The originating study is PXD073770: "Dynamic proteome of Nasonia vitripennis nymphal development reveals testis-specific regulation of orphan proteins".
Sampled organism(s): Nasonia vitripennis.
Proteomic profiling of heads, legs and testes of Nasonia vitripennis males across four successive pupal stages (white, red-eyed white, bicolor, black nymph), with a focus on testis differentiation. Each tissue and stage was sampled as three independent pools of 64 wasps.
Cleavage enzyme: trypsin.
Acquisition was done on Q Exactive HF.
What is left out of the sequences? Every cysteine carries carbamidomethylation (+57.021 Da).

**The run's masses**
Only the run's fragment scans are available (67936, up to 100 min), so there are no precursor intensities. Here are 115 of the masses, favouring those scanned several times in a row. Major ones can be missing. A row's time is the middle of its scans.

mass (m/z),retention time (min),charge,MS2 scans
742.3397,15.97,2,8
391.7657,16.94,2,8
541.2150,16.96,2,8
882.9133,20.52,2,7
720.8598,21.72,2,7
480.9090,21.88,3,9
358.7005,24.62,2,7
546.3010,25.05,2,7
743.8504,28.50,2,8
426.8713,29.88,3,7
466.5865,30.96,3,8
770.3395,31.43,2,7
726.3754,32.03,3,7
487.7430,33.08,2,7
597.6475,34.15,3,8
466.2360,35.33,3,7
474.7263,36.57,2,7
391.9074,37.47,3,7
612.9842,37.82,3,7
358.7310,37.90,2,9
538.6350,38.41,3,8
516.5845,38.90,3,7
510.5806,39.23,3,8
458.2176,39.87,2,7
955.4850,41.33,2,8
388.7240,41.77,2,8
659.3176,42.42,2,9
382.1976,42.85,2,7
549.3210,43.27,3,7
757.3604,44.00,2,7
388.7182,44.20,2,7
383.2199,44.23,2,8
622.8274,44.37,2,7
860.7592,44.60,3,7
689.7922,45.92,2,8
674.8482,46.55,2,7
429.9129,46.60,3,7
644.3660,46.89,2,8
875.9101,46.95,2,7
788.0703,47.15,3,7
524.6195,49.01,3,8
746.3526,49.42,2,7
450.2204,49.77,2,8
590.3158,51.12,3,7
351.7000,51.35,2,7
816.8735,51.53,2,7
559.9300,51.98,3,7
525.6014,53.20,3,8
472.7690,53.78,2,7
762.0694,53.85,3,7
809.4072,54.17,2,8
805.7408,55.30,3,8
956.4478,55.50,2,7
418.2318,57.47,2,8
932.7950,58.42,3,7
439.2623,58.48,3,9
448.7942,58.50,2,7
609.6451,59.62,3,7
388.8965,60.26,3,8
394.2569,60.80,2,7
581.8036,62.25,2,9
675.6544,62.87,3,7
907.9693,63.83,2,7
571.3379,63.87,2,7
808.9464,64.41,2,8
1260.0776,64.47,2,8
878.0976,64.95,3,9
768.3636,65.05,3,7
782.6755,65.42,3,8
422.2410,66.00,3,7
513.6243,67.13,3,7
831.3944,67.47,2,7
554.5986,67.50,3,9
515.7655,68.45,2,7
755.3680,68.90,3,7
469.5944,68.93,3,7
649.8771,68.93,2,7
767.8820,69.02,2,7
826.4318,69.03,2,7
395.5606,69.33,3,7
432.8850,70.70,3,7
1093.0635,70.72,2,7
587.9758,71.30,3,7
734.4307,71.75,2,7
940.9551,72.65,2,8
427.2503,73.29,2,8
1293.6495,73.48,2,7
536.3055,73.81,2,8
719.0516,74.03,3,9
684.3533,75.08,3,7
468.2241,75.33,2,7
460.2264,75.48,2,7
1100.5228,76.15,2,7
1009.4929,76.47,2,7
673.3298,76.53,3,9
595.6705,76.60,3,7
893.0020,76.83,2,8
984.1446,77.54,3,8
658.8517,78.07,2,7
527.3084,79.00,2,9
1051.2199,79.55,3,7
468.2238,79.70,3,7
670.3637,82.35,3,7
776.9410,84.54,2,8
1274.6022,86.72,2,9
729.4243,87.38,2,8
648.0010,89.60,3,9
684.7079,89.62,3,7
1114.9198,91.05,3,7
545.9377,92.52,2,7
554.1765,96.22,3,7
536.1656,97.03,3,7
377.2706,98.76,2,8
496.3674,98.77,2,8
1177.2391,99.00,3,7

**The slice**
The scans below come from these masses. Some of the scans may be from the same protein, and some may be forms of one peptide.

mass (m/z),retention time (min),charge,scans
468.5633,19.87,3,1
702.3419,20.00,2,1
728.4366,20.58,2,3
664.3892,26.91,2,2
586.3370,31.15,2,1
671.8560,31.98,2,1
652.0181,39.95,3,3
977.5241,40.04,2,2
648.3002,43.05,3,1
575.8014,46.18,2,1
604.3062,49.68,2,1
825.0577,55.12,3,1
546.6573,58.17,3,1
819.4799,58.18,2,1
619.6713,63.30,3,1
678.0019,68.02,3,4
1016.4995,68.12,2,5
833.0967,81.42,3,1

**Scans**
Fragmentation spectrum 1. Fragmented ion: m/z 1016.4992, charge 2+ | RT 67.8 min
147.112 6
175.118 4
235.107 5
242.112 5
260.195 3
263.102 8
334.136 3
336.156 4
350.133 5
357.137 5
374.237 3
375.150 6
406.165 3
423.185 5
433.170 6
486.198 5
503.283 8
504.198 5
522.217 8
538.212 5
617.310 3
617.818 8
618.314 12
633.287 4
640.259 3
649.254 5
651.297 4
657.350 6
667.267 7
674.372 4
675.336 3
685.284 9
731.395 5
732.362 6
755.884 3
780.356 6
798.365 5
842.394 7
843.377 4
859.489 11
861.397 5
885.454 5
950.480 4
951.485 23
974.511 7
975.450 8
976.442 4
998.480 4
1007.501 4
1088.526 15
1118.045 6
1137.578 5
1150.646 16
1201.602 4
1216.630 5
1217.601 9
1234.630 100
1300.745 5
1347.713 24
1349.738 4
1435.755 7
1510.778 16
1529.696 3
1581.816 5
Fragment matches: 1234.630 = y10+, 1347.713 = y11+, 1510.778 = y12+, 618.314 = y5+, 859.489 = y7+, 1217.601 = y10-NH3+, 685.284 = b6+, 503.283 = y4+, 617.818 = y10++, 263.102 = b2+, 522.217 = b5+, 667.267 = b6-H2O+, 974.511 = y8+, 433.170 = b4-H2O+, 375.150 = internal DSTA, 147.112 = y1+, 780.356 = b7-H2O+, 1581.816 = y13+, 731.395 = y6+, 885.454 = y15++, 350.133 = b3+, 1137.578 = y9+, 1216.630 = y10-H2O+, 235.107 = a2+, 423.185 = internal STAY, 798.365 = b7+, 1007.501 = parent-H2O++, 336.156 = internal TAY, 651.297 = b11++, 674.372 = y11++, 260.195 = y2+, 1529.696 = b13+, 374.237 = y3+, 755.884 = y12++
Plausible peptides: {"FDSTAYLPYDKLDENIK": "99%"}
From: Aconitate hydratase, mitochondrial (A0A7M7IW42)

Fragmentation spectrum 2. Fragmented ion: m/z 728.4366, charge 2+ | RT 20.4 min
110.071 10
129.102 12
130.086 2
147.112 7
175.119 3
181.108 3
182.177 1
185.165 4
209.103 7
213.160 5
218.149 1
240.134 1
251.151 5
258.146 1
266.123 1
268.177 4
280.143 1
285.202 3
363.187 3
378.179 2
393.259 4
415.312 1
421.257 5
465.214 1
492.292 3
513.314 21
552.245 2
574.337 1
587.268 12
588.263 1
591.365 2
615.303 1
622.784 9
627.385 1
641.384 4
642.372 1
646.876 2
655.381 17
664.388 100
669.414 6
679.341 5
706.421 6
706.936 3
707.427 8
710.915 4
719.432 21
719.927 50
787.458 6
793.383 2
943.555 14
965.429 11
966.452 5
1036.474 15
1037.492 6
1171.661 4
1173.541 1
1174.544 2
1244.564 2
Fragment matches: 664.388 = y11++, 719.927 = parent-NH3++, 513.314 = b4+, 719.432 = parent-H2O++, 655.381 = b11++, 943.555 = y8+, 129.102 = y1-H2O+, 147.112 = y1+, 669.414 = b5+, 787.458 = y7+, 268.177 = b2-NH3+, 1171.661 = y10+, 285.202 = b2+, 363.187 = y3+, 130.086 = y1-NH3+, 258.146 = y2-H2O+
Plausible peptides: {"KRLDRPLTLSEK": "99%"}
From: Aconitate hydratase, mitochondrial (A0A7M7IW42)
Likely also present: VIAHAGDLQSSCAK (2+, m/z 728.86): 213.160 = b2+, 218.149 = y2+, 378.179 = y3+, 421.257 = b4+, 465.214 = y4+, 492.292 = b5+, 552.245 = y5+, 793.383 = y7+, 965.429 = y9+, 1036.474 = y10+, 1244.564 = y12+

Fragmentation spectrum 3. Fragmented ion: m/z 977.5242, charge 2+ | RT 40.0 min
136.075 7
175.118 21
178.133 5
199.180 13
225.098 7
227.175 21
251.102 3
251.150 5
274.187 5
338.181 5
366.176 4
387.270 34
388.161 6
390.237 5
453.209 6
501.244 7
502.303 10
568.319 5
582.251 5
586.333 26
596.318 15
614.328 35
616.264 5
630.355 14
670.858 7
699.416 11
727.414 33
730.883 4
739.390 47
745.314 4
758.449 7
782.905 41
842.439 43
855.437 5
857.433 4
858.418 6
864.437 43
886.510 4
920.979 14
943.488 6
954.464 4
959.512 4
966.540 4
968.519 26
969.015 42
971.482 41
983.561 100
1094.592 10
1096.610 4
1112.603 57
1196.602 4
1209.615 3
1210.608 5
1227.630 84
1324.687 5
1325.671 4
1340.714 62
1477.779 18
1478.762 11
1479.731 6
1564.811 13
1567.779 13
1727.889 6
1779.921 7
Fragment matches: 983.561 = y8+, 1227.630 = y10+, 1340.714 = y11+, 1112.603 = y9+, 739.390 = y12++, 864.437 = y14++, 842.439 = b7+, 969.015 = parent-NH3++, 782.905 = y13++, 971.482 = b8+, 614.328 = b5+, 387.270 = y3+, 727.414 = b6+, 968.519 = parent-H2O++, 586.333 = a5+, 175.118 = y1+, 227.175 = b2+, 1477.779 = y12+, 596.318 = b5-H2O+, 630.355 = y5+, 920.979 = y15++, 1567.779 = b13+, 199.180 = a2+, 1564.811 = y13+, 699.416 = a6+, 1094.592 = y9-H2O+, 1779.921 = b15+, 136.075 = imm(Y), 225.098 = internal SH, 758.449 = y6+, 501.244 = internal LYSH, 670.858 = y11++, 388.161 = internal YSH, 943.488 = a8+, 453.209 = internal SHLD, 251.150 = internal HL, 338.181 = internal SHL, 1324.687 = b11+, 390.237 = b3+, 855.437 = y14-H2O++, 274.187 = y2+, 1210.608 = y10-NH3+, 366.176 = internal HLD, 1196.602 = b10+, 730.883 = y12-NH3++, 886.510 = y7+, 966.540 = y8-NH3+, 1209.615 = y10-H2O+, 251.102 = internal YS
Plausible peptides: {"ILYSHLDEPQKQDIVR": "99%"}
From: Aconitate hydratase, mitochondrial (A0A7M7IW42)

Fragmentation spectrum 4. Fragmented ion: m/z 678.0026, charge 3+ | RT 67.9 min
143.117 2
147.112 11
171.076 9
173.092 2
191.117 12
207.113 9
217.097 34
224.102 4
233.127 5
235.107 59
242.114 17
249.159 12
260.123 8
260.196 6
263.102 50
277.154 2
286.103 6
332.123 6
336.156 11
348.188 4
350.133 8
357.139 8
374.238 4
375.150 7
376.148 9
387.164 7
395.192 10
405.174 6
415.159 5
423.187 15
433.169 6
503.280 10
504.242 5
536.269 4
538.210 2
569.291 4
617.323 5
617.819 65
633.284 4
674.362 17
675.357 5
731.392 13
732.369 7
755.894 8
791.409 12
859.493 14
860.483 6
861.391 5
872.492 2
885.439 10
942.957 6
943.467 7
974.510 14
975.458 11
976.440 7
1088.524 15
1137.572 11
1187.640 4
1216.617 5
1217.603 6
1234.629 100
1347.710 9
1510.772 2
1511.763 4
The same neutral mass as scan 1, at another charge and at about the same time. Recurring here: that scan's y9+, y10+, y10++, y11+, y11++, y12+, y12++ and y15++.
Fragment matches: 1234.629 = y10+, 617.819 = y10++, 235.107 = a2+, 263.102 = b2+, 242.114 = internal STA-H2O, 674.362 = y11++, 423.187 = internal STAY, 974.510 = y8+, 859.493 = y7+, 731.392 = y6+, 249.159 = internal YL-CO, 791.409 = y13++, 1137.572 = y9+, 336.156 = internal TAY, 147.112 = y1+, 503.280 = y4+, 885.439 = y15++, 376.148 = internal PYD, 1347.710 = y11+, 260.123 = internal STA, 755.894 = y12++, 350.133 = b3+, 943.467 = y16++ M+1, 375.150 = internal DSTA, 1217.603 = y10-NH3+, 433.169 = b4-H2O+, 260.196 = y2+, 942.957 = y16++, 332.123 = b3-H2O+, 504.242 = internal PYDK, 1216.617 = y10-H2O+, 617.323 = internal PYDKL, 348.188 = internal AYL, 374.238 = y3+, 569.291 = y9++, 277.154 = internal YL, 1510.772 = y12+, 173.092 = internal TA
Plausible peptides: {"FDSTAYLPYDKLDENIK": "99%"}
From: Aconitate hydratase, mitochondrial (A0A7M7IW42)

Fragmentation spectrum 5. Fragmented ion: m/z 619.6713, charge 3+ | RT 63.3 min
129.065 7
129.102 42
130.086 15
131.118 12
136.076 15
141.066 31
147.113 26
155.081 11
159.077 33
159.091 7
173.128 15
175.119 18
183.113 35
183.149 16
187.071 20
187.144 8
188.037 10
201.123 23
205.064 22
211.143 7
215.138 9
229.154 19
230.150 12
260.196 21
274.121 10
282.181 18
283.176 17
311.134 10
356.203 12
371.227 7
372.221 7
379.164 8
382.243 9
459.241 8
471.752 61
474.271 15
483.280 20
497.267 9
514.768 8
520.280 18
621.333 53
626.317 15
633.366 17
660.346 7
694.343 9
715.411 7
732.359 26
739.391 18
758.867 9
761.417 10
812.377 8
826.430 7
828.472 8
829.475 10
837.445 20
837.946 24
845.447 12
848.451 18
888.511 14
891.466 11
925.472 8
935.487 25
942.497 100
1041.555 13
Fragment matches: no ion series assigned
Plausible peptides: no confident match

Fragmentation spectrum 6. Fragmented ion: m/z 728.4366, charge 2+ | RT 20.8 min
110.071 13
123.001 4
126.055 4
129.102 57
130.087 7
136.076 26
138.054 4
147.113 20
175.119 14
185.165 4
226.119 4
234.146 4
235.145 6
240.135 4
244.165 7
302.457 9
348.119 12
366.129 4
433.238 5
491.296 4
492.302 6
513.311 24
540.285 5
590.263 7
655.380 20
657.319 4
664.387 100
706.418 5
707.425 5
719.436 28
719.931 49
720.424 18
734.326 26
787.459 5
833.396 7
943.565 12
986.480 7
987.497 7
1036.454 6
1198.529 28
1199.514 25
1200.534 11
Same precursor as scan 2 and at about the same time. Shared peaks include that scan's b4+, b11++, y1+, y7+, y8+ and y11++.
Fragment matches: 664.387 = y11++, 129.102 = y1-H2O+, 719.931 = parent-NH3++, 719.436 = parent-H2O++, 513.311 = b4+, 655.380 = b11++, 147.113 = y1+, 943.565 = y8+, 130.087 = y1-NH3+, 787.459 = y7+
Plausible peptides: {"KRLDRPLTLSEK": "90%"}
From: Aconitate hydratase, mitochondrial (A0A7M7IW42)

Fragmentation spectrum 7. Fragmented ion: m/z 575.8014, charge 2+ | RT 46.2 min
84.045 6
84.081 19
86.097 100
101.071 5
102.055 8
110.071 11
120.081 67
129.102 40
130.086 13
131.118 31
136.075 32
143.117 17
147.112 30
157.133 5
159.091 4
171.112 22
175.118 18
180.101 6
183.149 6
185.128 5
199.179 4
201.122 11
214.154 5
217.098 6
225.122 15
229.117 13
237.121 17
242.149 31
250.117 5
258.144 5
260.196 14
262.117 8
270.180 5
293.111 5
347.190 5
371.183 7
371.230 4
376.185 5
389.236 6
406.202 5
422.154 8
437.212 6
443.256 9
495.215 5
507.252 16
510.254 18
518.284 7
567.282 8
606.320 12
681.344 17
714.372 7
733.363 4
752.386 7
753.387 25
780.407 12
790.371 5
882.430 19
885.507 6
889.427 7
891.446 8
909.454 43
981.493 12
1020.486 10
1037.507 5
Fragment matches: 86.097 = imm(L/I), 909.454 = y7+, 129.102 = y1-H2O+, 136.075 = imm(Y), 242.149 = b2+, 147.112 = y1+, 84.081 = imm(K-NH3), 510.254 = y8-H2O++, 681.344 = y5+, 225.122 = b2-NH3+, 260.196 = y2+, 130.086 = y1-NH3+, 229.117 = internal EV, 780.407 = y6+, 201.122 = internal EV-CO, 1020.486 = y8-NH3+, 567.282 = parent-NH3++, 422.154 = internal YEE, 891.446 = y7-H2O+, 102.055 = imm(E), 518.284 = y4+, 389.236 = y3+, 84.045 = imm(E-H2O), 293.111 = internal YE, 101.071 = imm(Q), 214.154 = a2+, 1037.507 = y8+, 371.230 = y3-H2O+
Plausible peptides: {"LQEVYEELK": "99%"}
From: ATP-binding cassette sub-family F member 1 (A0A7M7PZ73)
Likely also present: AVVEFVTSGSR (2+, m/z 576.31): 171.112 = b2+, 175.118 = y1+, 270.180 = b3+, 406.202 = y4+, 507.252 = y5+, 606.320 = y6+, 753.387 = y7+, 882.430 = y8+, 981.493 = y9+

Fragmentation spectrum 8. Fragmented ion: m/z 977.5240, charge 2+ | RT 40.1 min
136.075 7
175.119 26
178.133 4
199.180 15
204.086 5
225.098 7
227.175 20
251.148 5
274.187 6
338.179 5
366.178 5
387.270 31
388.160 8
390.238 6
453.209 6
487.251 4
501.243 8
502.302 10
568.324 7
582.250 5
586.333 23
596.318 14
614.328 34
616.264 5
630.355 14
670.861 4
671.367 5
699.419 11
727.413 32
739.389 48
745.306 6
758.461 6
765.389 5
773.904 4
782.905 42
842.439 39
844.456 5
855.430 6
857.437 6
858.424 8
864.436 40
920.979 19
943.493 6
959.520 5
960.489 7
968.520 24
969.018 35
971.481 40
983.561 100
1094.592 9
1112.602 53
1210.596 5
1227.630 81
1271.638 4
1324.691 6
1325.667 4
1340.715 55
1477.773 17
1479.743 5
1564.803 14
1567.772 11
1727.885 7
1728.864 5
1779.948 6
Same precursor as scan 3 and at about the same time. Shared peaks include that scan's y11+, y11++, y12+, y12++, y13+, y13++, y14++ and y15++.
Fragment matches: 983.561 = y8+, 1227.630 = y10+, 1340.715 = y11+, 1112.602 = y9+, 739.389 = y12++, 782.905 = y13++, 971.481 = b8+, 864.436 = y14++, 842.439 = b7+, 969.018 = parent-H2O++ M+1, 614.328 = b5+, 727.413 = b6+, 387.270 = y3+, 175.119 = y1+, 968.520 = parent-H2O++, 586.333 = a5+, 227.175 = b2+, 920.979 = y15++, 1477.773 = y12+, 199.180 = a2+, 596.318 = b5-H2O+, 1564.803 = y13+, 630.355 = y5+, 1567.772 = b13+, 699.419 = a6+, 502.302 = y4+, 1094.592 = y9-H2O+, 501.243 = internal LYSH, 388.160 = internal YSH, 136.075 = imm(Y), 225.098 = internal SH, 274.187 = y2+, 390.238 = b3+, 943.493 = a8+, 453.209 = internal SHLD, 1324.691 = b11+, 855.430 = y14-H2O++, 251.148 = internal HL, 338.179 = internal SHL, 366.178 = internal HLD, 671.367 = y11++ M+1, 1210.596 = y10-NH3+, 670.861 = y11++, 773.904 = y13-H2O++
Plausible peptides: {"ILYSHLDEPQKQDIVR": "99%"}
From: Aconitate hydratase, mitochondrial (A0A7M7IW42)

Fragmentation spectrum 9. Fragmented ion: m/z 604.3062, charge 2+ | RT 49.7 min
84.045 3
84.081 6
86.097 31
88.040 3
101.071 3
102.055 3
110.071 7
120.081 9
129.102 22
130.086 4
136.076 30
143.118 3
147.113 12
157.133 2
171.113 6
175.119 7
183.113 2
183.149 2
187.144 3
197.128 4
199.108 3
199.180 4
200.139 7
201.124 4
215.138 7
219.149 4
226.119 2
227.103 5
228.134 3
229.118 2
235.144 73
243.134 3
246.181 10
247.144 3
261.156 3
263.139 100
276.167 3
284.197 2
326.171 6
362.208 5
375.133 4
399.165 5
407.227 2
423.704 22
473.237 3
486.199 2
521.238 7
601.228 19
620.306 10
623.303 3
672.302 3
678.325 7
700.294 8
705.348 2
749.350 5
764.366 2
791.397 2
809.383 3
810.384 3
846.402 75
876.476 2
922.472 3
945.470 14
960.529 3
Fragment matches: 263.139 = b2+, 846.402 = y7+, 235.144 = a2+, 136.076 = imm(Y), 129.102 = y1-H2O+, 423.704 = y7++, 601.228 = internal PEVCD, 945.470 = y8+, 147.113 = y1+, 620.306 = y5+, 246.181 = y2+, 700.294 = internal PEVCDV, 521.238 = y4+, 84.081 = imm(K-NH3), 326.171 = internal VPE, 227.103 = internal PE, 362.208 = b3+, 749.350 = y6+, 130.086 = y1-NH3+, 375.133 = internal VCD, 201.124 = internal EV-CO, 197.128 = internal VP, 88.040 = imm(D), 102.055 = imm(E), 473.237 = y8++, 199.108 = internal PE-CO, 84.045 = imm(E-H2O), 486.199 = internal PEVC, 229.118 = internal EV
Plausible peptides: {"VYVPEVCDVK": "99%"}
From: peptidylprolyl isomerase (A0A7M7G1D2)

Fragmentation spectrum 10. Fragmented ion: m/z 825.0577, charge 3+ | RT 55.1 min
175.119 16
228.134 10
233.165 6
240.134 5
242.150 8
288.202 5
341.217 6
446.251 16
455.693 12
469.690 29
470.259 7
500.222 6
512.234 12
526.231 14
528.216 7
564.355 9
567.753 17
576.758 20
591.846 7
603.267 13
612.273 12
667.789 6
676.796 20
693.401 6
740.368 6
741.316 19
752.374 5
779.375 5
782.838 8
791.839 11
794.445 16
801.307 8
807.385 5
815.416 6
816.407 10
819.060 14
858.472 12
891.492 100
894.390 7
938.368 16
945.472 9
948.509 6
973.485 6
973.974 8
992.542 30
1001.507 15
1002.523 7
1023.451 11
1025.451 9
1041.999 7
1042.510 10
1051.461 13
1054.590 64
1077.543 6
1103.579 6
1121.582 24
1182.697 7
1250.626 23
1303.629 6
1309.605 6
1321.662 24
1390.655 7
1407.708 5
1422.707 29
Fragment matches: 891.492 = y7+, 992.542 = y8+, 469.690 = b8++, 1422.707 = y12+, 1121.582 = y9+, 1321.662 = y11+, 1250.626 = y10+, 676.796 = b12++, 576.758 = b10++, 741.316 = b13++, 567.753 = b10-H2O++, 175.119 = y1+, 794.445 = y6+, 938.368 = b8+, 446.251 = y7++, 819.060 = parent-H2O+++, 526.231 = b9++, 1051.461 = b9+, 603.267 = b11-H2O++, 612.273 = b11++, 791.839 = b14++, 1042.510 = y18++ M+1, 564.355 = y4+, 801.307 = b7+, 782.838 = b14-H2O++, 528.216 = b4+, 1041.999 = y18++, 1103.579 = y9-H2O+, 667.789 = b12-H2O++, 693.401 = y5+, 973.485 = y17++, 500.222 = a4+, 288.202 = y2+
Plausible peptides: {"FDQHSGEHLTAEETPTEYLIR": "99%"}
From: ATP-binding cassette sub-family F member 1 (A0A7M7PZ73)

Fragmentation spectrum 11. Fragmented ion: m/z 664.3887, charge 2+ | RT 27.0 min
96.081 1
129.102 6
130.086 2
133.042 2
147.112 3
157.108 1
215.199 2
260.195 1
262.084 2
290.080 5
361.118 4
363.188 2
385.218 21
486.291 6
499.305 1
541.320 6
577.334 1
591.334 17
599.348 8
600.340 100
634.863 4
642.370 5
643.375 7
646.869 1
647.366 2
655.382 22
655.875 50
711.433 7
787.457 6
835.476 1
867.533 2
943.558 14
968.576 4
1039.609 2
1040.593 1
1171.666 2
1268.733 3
Compared with scan 2, the neutral mass is about 128.10 Da lighter. Recurring here: scan 2's y1+, y3+, y7+, y8+ and y10+. Shifted by that mass, divided by the ion's charge: that scan's b4+ to 385.218 (b3+ here), b5+ to 541.320 (b4+ here), b11++ to 591.334 (b10++ here).
Fragment matches: 655.875 = parent-NH3++, 655.382 = parent-H2O++, 385.218 = b3+, 591.334 = b10++, 943.558 = y8+, 129.102 = y1-H2O+, 787.457 = y7+, 541.320 = b4+, 147.112 = y1+, 1171.666 = y10+, 363.188 = y3+, 130.086 = y1-NH3+, 835.476 = b7-NH3+, 577.334 = y10-H2O++
Plausible peptides: {"RLDRPLTLSEK": "99%"}
From: Aconitate hydratase, mitochondrial (A0A7M7IW42)

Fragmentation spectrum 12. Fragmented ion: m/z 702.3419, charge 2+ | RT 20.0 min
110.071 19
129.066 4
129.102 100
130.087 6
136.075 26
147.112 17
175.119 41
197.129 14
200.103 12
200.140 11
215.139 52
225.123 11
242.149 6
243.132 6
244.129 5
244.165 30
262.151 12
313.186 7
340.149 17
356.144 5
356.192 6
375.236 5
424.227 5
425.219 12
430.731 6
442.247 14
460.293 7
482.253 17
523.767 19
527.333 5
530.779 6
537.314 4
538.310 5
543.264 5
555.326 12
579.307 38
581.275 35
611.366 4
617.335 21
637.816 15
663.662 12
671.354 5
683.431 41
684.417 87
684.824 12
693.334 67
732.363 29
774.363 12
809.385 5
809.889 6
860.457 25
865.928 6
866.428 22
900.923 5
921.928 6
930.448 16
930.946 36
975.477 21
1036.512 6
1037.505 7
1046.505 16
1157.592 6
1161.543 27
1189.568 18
Fragment matches: 693.334 = parent-H2O++, 215.139 = a2+, 175.119 = y1+, 581.275 = y10++, 732.363 = y6+, 1161.543 = y10+, 860.457 = y7+, 617.335 = y5+, 975.477 = y8+, 523.767 = y9++, 340.149 = b3-H2O+, 1046.505 = y9+, 637.816 = y11++, 262.151 = y2+, 225.123 = b2-H2O+, 243.132 = b2+, 430.731 = y7++, 356.192 = internal NQL, 375.236 = y3+
Plausible peptides: {"EIDADKDNQLSR": "99%"}
From: peptidylprolyl isomerase (A0A7M7G1D2)

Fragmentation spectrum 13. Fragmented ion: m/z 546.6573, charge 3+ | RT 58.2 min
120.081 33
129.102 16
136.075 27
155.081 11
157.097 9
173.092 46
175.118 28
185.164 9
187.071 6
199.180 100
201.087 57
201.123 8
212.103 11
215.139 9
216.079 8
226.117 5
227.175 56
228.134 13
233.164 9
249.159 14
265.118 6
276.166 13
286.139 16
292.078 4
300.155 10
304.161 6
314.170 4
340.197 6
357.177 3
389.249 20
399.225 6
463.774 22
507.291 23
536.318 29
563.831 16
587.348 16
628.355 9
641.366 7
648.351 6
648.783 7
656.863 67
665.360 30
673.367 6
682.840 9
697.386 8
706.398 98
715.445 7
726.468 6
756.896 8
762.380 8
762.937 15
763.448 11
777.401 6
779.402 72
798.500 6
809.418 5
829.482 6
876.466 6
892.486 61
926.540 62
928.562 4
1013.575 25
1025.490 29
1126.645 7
Fragment matches: 199.180 = a2+, 706.398 = y13++, 656.863 = y12++, 926.540 = y8+, 227.175 = b2+, 175.118 = y1+, 1013.575 = y9+, 507.291 = y9++, 463.774 = y8++, 587.348 = y5+, 563.831 = y10++, 286.139 = internal VGE, 129.102 = internal VG-CO, 762.937 = y14++, 212.103 = internal PN, 300.155 = internal GEL, 628.355 = y11++, 157.097 = internal VG, 697.386 = y13-H2O++, 201.123 = internal LS, 1126.645 = y10+, 715.445 = y6+, 340.197 = internal PNK, 648.351 = y12-NH3++, 829.482 = y7+, 187.071 = internal GE, 399.225 = internal LVGE
Plausible peptides: {"LLVGELSPNKGELIR": "99%"}
From: ATP-binding cassette sub-family F member 1 (A0A7M7PZ73)
Likely also present: AELNEFLTR (2+, m/z 546.79): 201.087 = b2+, 276.166 = y2+, 314.170 = b3+, 389.249 = y3+, 536.318 = y4+, 665.360 = y5+, 779.402 = y6+, 892.486 = y7+

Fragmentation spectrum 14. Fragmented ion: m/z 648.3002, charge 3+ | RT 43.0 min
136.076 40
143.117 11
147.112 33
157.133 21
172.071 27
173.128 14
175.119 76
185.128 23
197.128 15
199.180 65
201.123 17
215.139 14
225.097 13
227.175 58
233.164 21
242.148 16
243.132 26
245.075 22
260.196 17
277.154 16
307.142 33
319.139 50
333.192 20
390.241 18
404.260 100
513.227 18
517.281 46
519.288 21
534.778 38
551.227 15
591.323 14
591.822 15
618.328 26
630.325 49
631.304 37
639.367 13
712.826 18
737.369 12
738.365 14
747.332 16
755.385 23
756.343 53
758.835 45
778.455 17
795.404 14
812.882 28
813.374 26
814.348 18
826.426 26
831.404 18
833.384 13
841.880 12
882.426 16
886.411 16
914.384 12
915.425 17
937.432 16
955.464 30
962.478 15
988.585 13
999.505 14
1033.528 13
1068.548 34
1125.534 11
Fragment matches: 756.343 = y13++, 319.139 = b3+, 812.882 = y14++, 172.071 = b2+, 243.132 = y2-H2O+, 712.826 = y12++, 513.227 = y4+, 886.411 = y15++, 882.426 = y8+, 747.332 = y13-H2O++, 738.365 = y6+, 795.404 = y7+, 833.384 = b15-NH3++, 841.880 = b15++, 914.384 = b8+
Plausible peptides: {"NGFISHEEFSGPKHDEL": "99%"}
From: peptidylprolyl isomerase (A0A7M7G1D2)

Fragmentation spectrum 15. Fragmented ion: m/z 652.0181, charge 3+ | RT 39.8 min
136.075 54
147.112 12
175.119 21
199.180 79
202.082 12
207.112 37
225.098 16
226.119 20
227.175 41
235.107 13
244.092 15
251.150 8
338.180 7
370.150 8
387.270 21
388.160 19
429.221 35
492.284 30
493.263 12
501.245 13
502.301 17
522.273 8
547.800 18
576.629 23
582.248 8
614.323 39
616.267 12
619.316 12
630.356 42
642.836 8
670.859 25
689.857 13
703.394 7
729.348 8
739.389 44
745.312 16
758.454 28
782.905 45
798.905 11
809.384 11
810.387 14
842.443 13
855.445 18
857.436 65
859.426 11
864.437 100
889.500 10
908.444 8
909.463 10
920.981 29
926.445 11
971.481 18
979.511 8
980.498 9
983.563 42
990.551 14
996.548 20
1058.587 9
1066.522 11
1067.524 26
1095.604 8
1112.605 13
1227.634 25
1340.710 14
The same neutral mass as scan 8, at another charge and at about the same time. Recurring here: scan 8's y9+, y10+, y11+, y11++, y12++, y13++, y14++ and y15++.
Fragment matches: 864.437 = y14++, 199.180 = a2+, 136.075 = imm(Y), 782.905 = y13++, 739.389 = y12++, 630.356 = y5+, 983.563 = y8+, 227.175 = b2+, 614.323 = b5+, 492.284 = y8++, 920.981 = y15++, 758.454 = y6+, 1227.634 = y10+, 670.859 = y11++, 576.629 = y14+++, 175.119 = y1+, 387.270 = y3+, 226.119 = internal PQ, 388.160 = internal YSH, 971.481 = b8+, 547.800 = y9-H2O++, 502.301 = y4+, 225.098 = internal SH, 244.092 = internal QD, 1340.710 = y11+, 1112.605 = y9+, 501.245 = internal LYSH, 842.443 = b7+, 522.273 = y13+++, 251.150 = internal HL, 370.150 = internal YSH-H2O, 338.180 = internal SHL
Plausible peptides: {"ILYSHLDEPQKQDIVR": "99%"}
From: Aconitate hydratase, mitochondrial (A0A7M7IW42)

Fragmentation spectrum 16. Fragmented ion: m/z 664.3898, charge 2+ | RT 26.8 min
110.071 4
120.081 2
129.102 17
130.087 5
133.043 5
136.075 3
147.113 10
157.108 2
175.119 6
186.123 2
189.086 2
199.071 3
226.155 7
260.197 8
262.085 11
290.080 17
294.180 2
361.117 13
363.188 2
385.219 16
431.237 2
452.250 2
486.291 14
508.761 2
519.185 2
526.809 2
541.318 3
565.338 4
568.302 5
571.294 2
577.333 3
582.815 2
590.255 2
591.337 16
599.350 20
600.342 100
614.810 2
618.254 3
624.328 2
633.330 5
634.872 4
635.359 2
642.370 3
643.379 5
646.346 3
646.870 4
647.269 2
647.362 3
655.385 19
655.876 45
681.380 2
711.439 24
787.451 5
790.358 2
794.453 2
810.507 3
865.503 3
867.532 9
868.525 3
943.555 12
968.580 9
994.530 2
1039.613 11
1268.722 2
Same precursor as scan 11 and at about the same time. Recurring here: that scan's b3+, b4+, b10++, y1+, y3+, y7+ and y8+.
Fragment matches: 655.876 = parent-NH3++, 655.385 = parent-H2O++, 129.102 = y1-H2O+, 385.219 = b3+, 591.337 = b10++, 943.555 = y8+, 147.113 = y1+, 787.451 = y7+, 130.087 = y1-NH3+, 541.318 = b4+, 577.333 = y10-H2O++, 363.188 = y3+, 582.815 = b10-NH3++, 526.809 = b9++
Plausible peptides: {"RLDRPLTLSEK": "99%"}
From: Aconitate hydratase, mitochondrial (A0A7M7IW42)

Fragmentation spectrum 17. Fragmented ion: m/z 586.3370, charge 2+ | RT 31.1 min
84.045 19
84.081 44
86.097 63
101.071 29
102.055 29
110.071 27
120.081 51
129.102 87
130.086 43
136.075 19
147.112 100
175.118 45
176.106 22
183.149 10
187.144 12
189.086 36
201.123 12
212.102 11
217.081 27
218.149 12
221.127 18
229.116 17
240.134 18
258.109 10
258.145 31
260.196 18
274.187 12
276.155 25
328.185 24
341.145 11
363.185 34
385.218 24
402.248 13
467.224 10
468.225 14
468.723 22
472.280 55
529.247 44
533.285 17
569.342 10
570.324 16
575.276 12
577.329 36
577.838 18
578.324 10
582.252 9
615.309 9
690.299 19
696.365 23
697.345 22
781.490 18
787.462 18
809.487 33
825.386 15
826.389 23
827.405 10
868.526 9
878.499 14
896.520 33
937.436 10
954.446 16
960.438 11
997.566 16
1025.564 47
Relative to scan 11, the neutral mass is about 156.10 Da lighter. Shared peaks include that scan's y1+, y3+ and y7+. Shifted by that mass: that scan's b3+ to 229.116 (b2+ here), b4+ to 385.218 (b3+ here).
Fragment matches: 147.112 = y1+, 129.102 = y1-H2O+, 86.097 = imm(L/I), 472.280 = y8++, 1025.564 = b9+, 84.081 = imm(K-NH3), 130.086 = y1-NH3+, 577.329 = y5+, 363.185 = y3+, 809.487 = b7+, 896.520 = b8+, 258.145 = y2-H2O+, 102.055 = imm(E), 276.155 = y2+, 385.218 = b3+, 84.045 = imm(E-H2O), 787.462 = y7+, 781.490 = a7+, 229.116 = b2+, 997.566 = a9+, 878.499 = b8-H2O+, 201.123 = a2+, 578.324 = b5-NH3+, 868.526 = a8+
Plausible peptides: {"LDRPLTLSEK": "99%"}
From: Aconitate hydratase, mitochondrial (A0A7M7IW42)

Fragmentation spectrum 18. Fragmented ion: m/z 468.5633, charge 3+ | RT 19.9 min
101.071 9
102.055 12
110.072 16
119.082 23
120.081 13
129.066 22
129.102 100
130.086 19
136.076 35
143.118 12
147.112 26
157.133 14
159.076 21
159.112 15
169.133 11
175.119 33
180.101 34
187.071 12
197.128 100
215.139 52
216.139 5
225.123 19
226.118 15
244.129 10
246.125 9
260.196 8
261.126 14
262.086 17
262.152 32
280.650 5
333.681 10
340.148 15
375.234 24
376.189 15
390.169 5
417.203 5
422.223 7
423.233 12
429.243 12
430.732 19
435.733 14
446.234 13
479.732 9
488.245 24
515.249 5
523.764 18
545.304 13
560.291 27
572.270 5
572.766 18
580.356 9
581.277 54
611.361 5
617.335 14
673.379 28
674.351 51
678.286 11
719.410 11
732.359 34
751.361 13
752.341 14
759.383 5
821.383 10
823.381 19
The same neutral mass as scan 12, at another charge and at about the same time. Shared peaks include scan 12's y1+, y2+, y3+, y5+, y6+, y7++, y9++ and y10++.
Fragment matches: 581.277 = y10++, 215.139 = a2+, 732.359 = y6+, 175.119 = y1+, 262.152 = y2+, 375.234 = y3+, 488.245 = y8++, 225.123 = b2-H2O+, 430.732 = y7++, 572.766 = y10-NH3++, 523.764 = y9++, 340.148 = b3-H2O+, 617.335 = y5+, 102.055 = a1+, 479.732 = y8-NH3++, 101.071 = imm(Q), 422.223 = y7-NH3++, 515.249 = y9-NH3++, 572.270 = y10-H2O++
Plausible peptides: {"EIDADKDNQLSR": "99%"}
From: peptidylprolyl isomerase (A0A7M7G1D2)

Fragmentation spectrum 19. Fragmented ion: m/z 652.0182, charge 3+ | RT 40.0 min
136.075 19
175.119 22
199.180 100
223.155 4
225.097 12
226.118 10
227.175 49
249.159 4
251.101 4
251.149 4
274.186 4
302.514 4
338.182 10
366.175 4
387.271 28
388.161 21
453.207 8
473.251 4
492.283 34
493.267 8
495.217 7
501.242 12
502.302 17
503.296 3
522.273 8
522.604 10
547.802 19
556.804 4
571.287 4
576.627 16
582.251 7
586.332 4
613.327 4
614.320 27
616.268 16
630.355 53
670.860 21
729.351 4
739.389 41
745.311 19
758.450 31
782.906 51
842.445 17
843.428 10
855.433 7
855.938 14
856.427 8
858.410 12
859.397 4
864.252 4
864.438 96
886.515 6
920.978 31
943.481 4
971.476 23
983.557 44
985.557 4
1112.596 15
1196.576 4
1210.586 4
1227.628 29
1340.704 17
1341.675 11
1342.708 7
Same precursor as scan 15 and at about the same time. Shared peaks include that scan's y11+, y11++, y12++, y13++, y13+++, y14++, y14+++ and y15++.
Fragment matches: 199.180 = a2+, 864.438 = y14++, 630.355 = y5+, 782.906 = y13++, 227.175 = b2+, 983.557 = y8+, 739.389 = y12++, 492.283 = y8++, 920.978 = y15++, 758.450 = y6+, 1227.628 = y10+, 387.271 = y3+, 614.320 = b5+, 971.476 = b8+, 175.119 = y1+, 670.860 = y11++, 388.161 = internal YSH, 547.802 = y9-H2O++, 136.075 = imm(Y), 502.302 = y4+, 842.445 = b7+, 1340.704 = y11+, 576.627 = y14+++, 1112.596 = y9+, 855.938 = y14-H2O++ M+1, 501.242 = internal LYSH, 225.097 = internal SH, 226.118 = internal PQ, 522.604 = y13+++ M+1, 338.182 = internal SHL, 453.207 = internal SHLD, 522.273 = y13+++, 855.433 = y14-H2O++, 495.217 = internal HLDE, 886.515 = y7+, 1196.576 = b10+, 223.155 = internal HL-CO, 251.101 = internal YS, 366.175 = internal HLD, 251.149 = internal HL, 556.804 = y9++, 274.186 = y2+, 586.332 = a5+, 1210.586 = y10-NH3+, 613.327 = y5-NH3+, 943.481 = a8+
Plausible peptides: {"ILYSHLDEPQKQDIVR": "99%"}
From: Aconitate hydratase, mitochondrial (A0A7M7IW42)

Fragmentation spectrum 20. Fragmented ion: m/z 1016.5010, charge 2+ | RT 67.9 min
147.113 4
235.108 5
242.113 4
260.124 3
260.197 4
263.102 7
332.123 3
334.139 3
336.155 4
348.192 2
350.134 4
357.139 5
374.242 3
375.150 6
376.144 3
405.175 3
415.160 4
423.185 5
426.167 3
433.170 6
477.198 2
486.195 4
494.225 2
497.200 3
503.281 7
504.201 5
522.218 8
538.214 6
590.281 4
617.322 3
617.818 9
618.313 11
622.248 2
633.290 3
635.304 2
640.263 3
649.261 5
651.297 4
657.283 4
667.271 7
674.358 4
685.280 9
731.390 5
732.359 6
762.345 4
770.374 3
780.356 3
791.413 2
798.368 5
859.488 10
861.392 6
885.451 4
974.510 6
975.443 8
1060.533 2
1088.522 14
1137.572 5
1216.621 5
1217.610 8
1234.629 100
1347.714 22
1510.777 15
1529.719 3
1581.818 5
Same neutral mass as scan 4, at another charge and at about the same time. Shared peaks include that scan's y9+, y10+, y10++, y11+, y11++, y12+, y13++ and y15++.
Fragment matches: 1234.629 = y10+, 1347.714 = y11+, 1510.777 = y12+, 618.313 = y5+, 859.488 = y7+, 685.280 = b6+, 617.818 = y10++, 522.218 = b5+, 1217.610 = y10-NH3+, 503.281 = y4+, 667.271 = b6-H2O+, 263.102 = b2+, 732.359 = internal PYDKLD, 433.170 = b4-H2O+, 375.150 = internal DSTA, 974.510 = y8+, 1581.818 = y13+, 504.201 = b5-H2O+, 235.108 = a2+, 731.390 = y6+, 798.368 = b7+, 1216.621 = y10-H2O+, 1137.572 = y9+, 423.185 = internal STAY, 350.134 = b3+, 657.283 = a6+, 147.113 = y1+, 674.358 = y11++, 336.155 = internal TAY, 242.113 = internal STA-H2O, 885.451 = y15++, 260.197 = y2+, 651.297 = b11++, 780.356 = b7-H2O+, 332.123 = b3-H2O+, 374.242 = y3+, 770.374 = a7+, 260.124 = internal STA, 1529.719 = b13+, 348.192 = internal AYL, 791.413 = y13++, 494.225 = a5+
Plausible peptides: {"FDSTAYLPYDKLDENIK": "99%"}
From: Aconitate hydratase, mitochondrial (A0A7M7IW42)

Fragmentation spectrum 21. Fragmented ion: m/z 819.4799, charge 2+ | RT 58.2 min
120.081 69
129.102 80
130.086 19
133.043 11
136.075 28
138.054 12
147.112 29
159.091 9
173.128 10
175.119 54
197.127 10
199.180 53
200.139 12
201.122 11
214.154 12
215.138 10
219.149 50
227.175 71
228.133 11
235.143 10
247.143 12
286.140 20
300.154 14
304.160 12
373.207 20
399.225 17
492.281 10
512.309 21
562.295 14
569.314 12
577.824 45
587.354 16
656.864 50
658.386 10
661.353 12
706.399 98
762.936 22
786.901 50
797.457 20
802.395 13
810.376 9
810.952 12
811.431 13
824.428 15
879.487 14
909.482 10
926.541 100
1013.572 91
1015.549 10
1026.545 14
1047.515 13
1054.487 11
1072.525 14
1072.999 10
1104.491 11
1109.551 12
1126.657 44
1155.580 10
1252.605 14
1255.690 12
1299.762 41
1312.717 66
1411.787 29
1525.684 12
Same neutral mass as scan 13, at another charge and at about the same time. Recurring here: that scan's y1+, y5+, y8+, y9+, y10+, y12++, y13++ and y14++.
Fragment matches: 926.541 = y8+, 706.399 = y13++, 1013.572 = y9+, 227.175 = b2+, 1312.717 = y12+, 175.119 = y1+, 199.180 = a2+, 656.864 = y12++, 1126.657 = y10+, 1411.787 = y13+, 762.936 = y14++, 512.309 = b5+, 286.140 = internal VGE, 399.225 = internal LVGE, 587.354 = y5+, 300.154 = internal GEL, 1255.690 = y11+, 201.122 = internal LS, 173.128 = internal LS-CO
Plausible peptides: {"LLVGELSPNKGELIR": "99%"}
From: ATP-binding cassette sub-family F member 1 (A0A7M7PZ73)

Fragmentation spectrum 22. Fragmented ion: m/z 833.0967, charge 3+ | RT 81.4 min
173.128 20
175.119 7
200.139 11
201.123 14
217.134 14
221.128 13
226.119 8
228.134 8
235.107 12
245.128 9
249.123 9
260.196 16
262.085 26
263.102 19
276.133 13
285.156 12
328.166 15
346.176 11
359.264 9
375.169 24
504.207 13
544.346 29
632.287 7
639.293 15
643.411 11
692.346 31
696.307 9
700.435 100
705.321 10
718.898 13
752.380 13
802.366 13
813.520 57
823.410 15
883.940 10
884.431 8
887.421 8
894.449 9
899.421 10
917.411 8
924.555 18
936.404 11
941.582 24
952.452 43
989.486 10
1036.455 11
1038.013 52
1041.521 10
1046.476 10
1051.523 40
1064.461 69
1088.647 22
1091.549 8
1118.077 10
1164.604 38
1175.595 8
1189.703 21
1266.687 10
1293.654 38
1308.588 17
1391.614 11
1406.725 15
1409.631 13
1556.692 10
Fragment matches: 700.435 = y7+, 1064.461 = b9+, 813.520 = y8+, 544.346 = y5+, 941.582 = y9+, 1088.647 = y10+, 1189.703 = y11+, 173.128 = internal SL-CO, 263.102 = b2+, 924.555 = y9-NH3+, 1308.588 = b11+, 260.196 = y2+, 328.166 = internal PFT-H2O, 217.134 = internal PF-CO, 201.123 = internal SL, 221.128 = internal FT-CO, 276.133 = internal FQ, 1409.631 = b12+, 285.156 = internal VGQ, 235.107 = a2+, 346.176 = internal PFT, 936.404 = b8+, 643.411 = y6+, 200.139 = internal QV-CO, 1391.614 = b12-H2O+, 705.321 = b12++, 1556.692 = b13+, 1118.077 = y20++, 899.421 = b15++, 696.307 = b12-H2O++, 359.264 = y3+, 245.128 = internal PF, 249.123 = internal FT, 1175.595 = y21++, 228.134 = internal QV, 226.119 = internal QP
Plausible peptides: {"FDSSLDRDQPFTFQLGVGQVIK": "99%"}
From: peptidylprolyl isomerase (A0A7M7G1D2)

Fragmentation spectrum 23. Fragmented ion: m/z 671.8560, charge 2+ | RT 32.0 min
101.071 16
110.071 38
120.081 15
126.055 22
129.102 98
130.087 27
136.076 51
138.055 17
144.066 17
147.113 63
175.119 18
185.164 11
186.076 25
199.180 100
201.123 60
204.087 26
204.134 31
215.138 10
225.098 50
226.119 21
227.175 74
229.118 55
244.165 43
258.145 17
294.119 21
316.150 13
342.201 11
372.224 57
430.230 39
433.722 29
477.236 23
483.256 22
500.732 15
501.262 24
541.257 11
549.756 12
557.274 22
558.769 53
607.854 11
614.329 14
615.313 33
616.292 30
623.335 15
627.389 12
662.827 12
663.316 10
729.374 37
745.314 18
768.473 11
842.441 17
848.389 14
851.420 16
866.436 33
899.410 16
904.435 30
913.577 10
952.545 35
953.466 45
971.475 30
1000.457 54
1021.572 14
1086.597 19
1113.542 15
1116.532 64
Compared with scan 15, this peptide measures about 611.34 Da lighter. The peaks in common include scan 15's b2+, b5+, b7+ and b8+. Shifted by that mass, divided by the ion's charge: scan 15's y8+ to 372.224 (y3+ here), y9+ to 501.262 (y4+ here), y10+ to 616.292 (y5+ here), y11+ to 729.374 (y6+ here), y12++ to 433.722 (y7++ here).
Fragment matches: 199.180 = a2+, 129.102 = y1-H2O+, 227.175 = b2+, 1116.532 = y9+, 147.113 = y1+, 372.224 = y3+, 558.769 = y9++, 136.076 = imm(Y), 225.098 = internal SH, 953.466 = y8+, 110.071 = imm(H), 729.374 = y6+, 866.436 = y7+, 615.313 = y10++, 616.292 = y5+, 971.475 = b8+, 433.722 = y7++, 130.087 = y1-NH3+, 501.262 = y4+, 477.236 = y8++, 483.256 = y4-H2O+, 226.119 = internal PQ, 258.145 = y2-NH3+, 842.441 = b7+, 101.071 = imm(Q), 614.329 = b5+
Plausible peptides: {"ILYSHLDEPQK": "99%"}
From: Aconitate hydratase, mitochondrial (A0A7M7IW42)
Likely also present: DLITDDKSYSGK (2+, m/z 671.33): 204.134 = y2+, 229.118 = b2+, 342.201 = b3+, 541.257 = y5+, 899.410 = y8+, 1000.457 = y9+, 1113.542 = y10+

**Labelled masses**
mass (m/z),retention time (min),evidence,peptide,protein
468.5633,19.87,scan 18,EIDADKDNQLSR,peptidylprolyl isomerase (A0A7M7G1D2)
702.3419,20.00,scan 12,EIDADKDNQLSR,peptidylprolyl isomerase (A0A7M7G1D2)
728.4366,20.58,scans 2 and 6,KRLDRPLTLSEK,"Aconitate hydratase, mitochondrial (A0A7M7IW42)"
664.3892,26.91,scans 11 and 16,RLDRPLTLSEK,"Aconitate hydratase, mitochondrial (A0A7M7IW42)"
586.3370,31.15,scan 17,LDRPLTLSEK,"Aconitate hydratase, mitochondrial (A0A7M7IW42)"
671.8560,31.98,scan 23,ILYSHLDEPQK,"Aconitate hydratase, mitochondrial (A0A7M7IW42)"
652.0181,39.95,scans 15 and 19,ILYSHLDEPQKQDIVR,"Aconitate hydratase, mitochondrial (A0A7M7IW42)"
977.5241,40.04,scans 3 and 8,ILYSHLDEPQKQDIVR,"Aconitate hydratase, mitochondrial (A0A7M7IW42)"
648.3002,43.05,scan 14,NGFISHEEFSGPKHDEL,peptidylprolyl isomerase (A0A7M7G1D2)
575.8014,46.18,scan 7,LQEVYEELK,ATP-binding cassette sub-family F member 1 (A0A7M7PZ73)
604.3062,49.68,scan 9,VYVPEVCDVK,peptidylprolyl isomerase (A0A7M7G1D2)
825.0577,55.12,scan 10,FDQHSGEHLTAEETPTEYLIR,ATP-binding cassette sub-family F member 1 (A0A7M7PZ73)
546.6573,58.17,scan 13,LLVGELSPNKGELIR,ATP-binding cassette sub-family F member 1 (A0A7M7PZ73)
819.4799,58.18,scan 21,LLVGELSPNKGELIR,ATP-binding cassette sub-family F member 1 (A0A7M7PZ73)
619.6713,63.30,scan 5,unknown,-
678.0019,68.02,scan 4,FDSTAYLPYDKLDENIK,"Aconitate hydratase, mitochondrial (A0A7M7IW42)"
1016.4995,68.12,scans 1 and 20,FDSTAYLPYDKLDENIK,"Aconitate hydratase, mitochondrial (A0A7M7IW42)"
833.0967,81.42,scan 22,FDSSLDRDQPFTFQLGVGQVIK,peptidylprolyl isomerase (A0A7M7G1D2)

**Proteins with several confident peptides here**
- Scans 1, 2, 3, 4, 6, 8, 11, 15, 16, 17, 19, 20 and 23: 6 peptides of Aconitate hydratase, mitochondrial (A0A7M7IW42). These scans cover residues 42-58 and 62-89 of its 788 residues.
- Scans 7, 10, 13 and 21: 3 peptides of ATP-binding cassette sub-family F member 1 (A0A7M7PZ73). These scans cover residues 186-194, 445-459 and 468-488 of its 627 residues.
- Scans 9, 12, 14, 18 and 22: 4 peptides of peptidylprolyl isomerase (A0A7M7G1D2). These scans cover residues 30-39, 60-81, 142-153 and 201-217 of its 217 residues.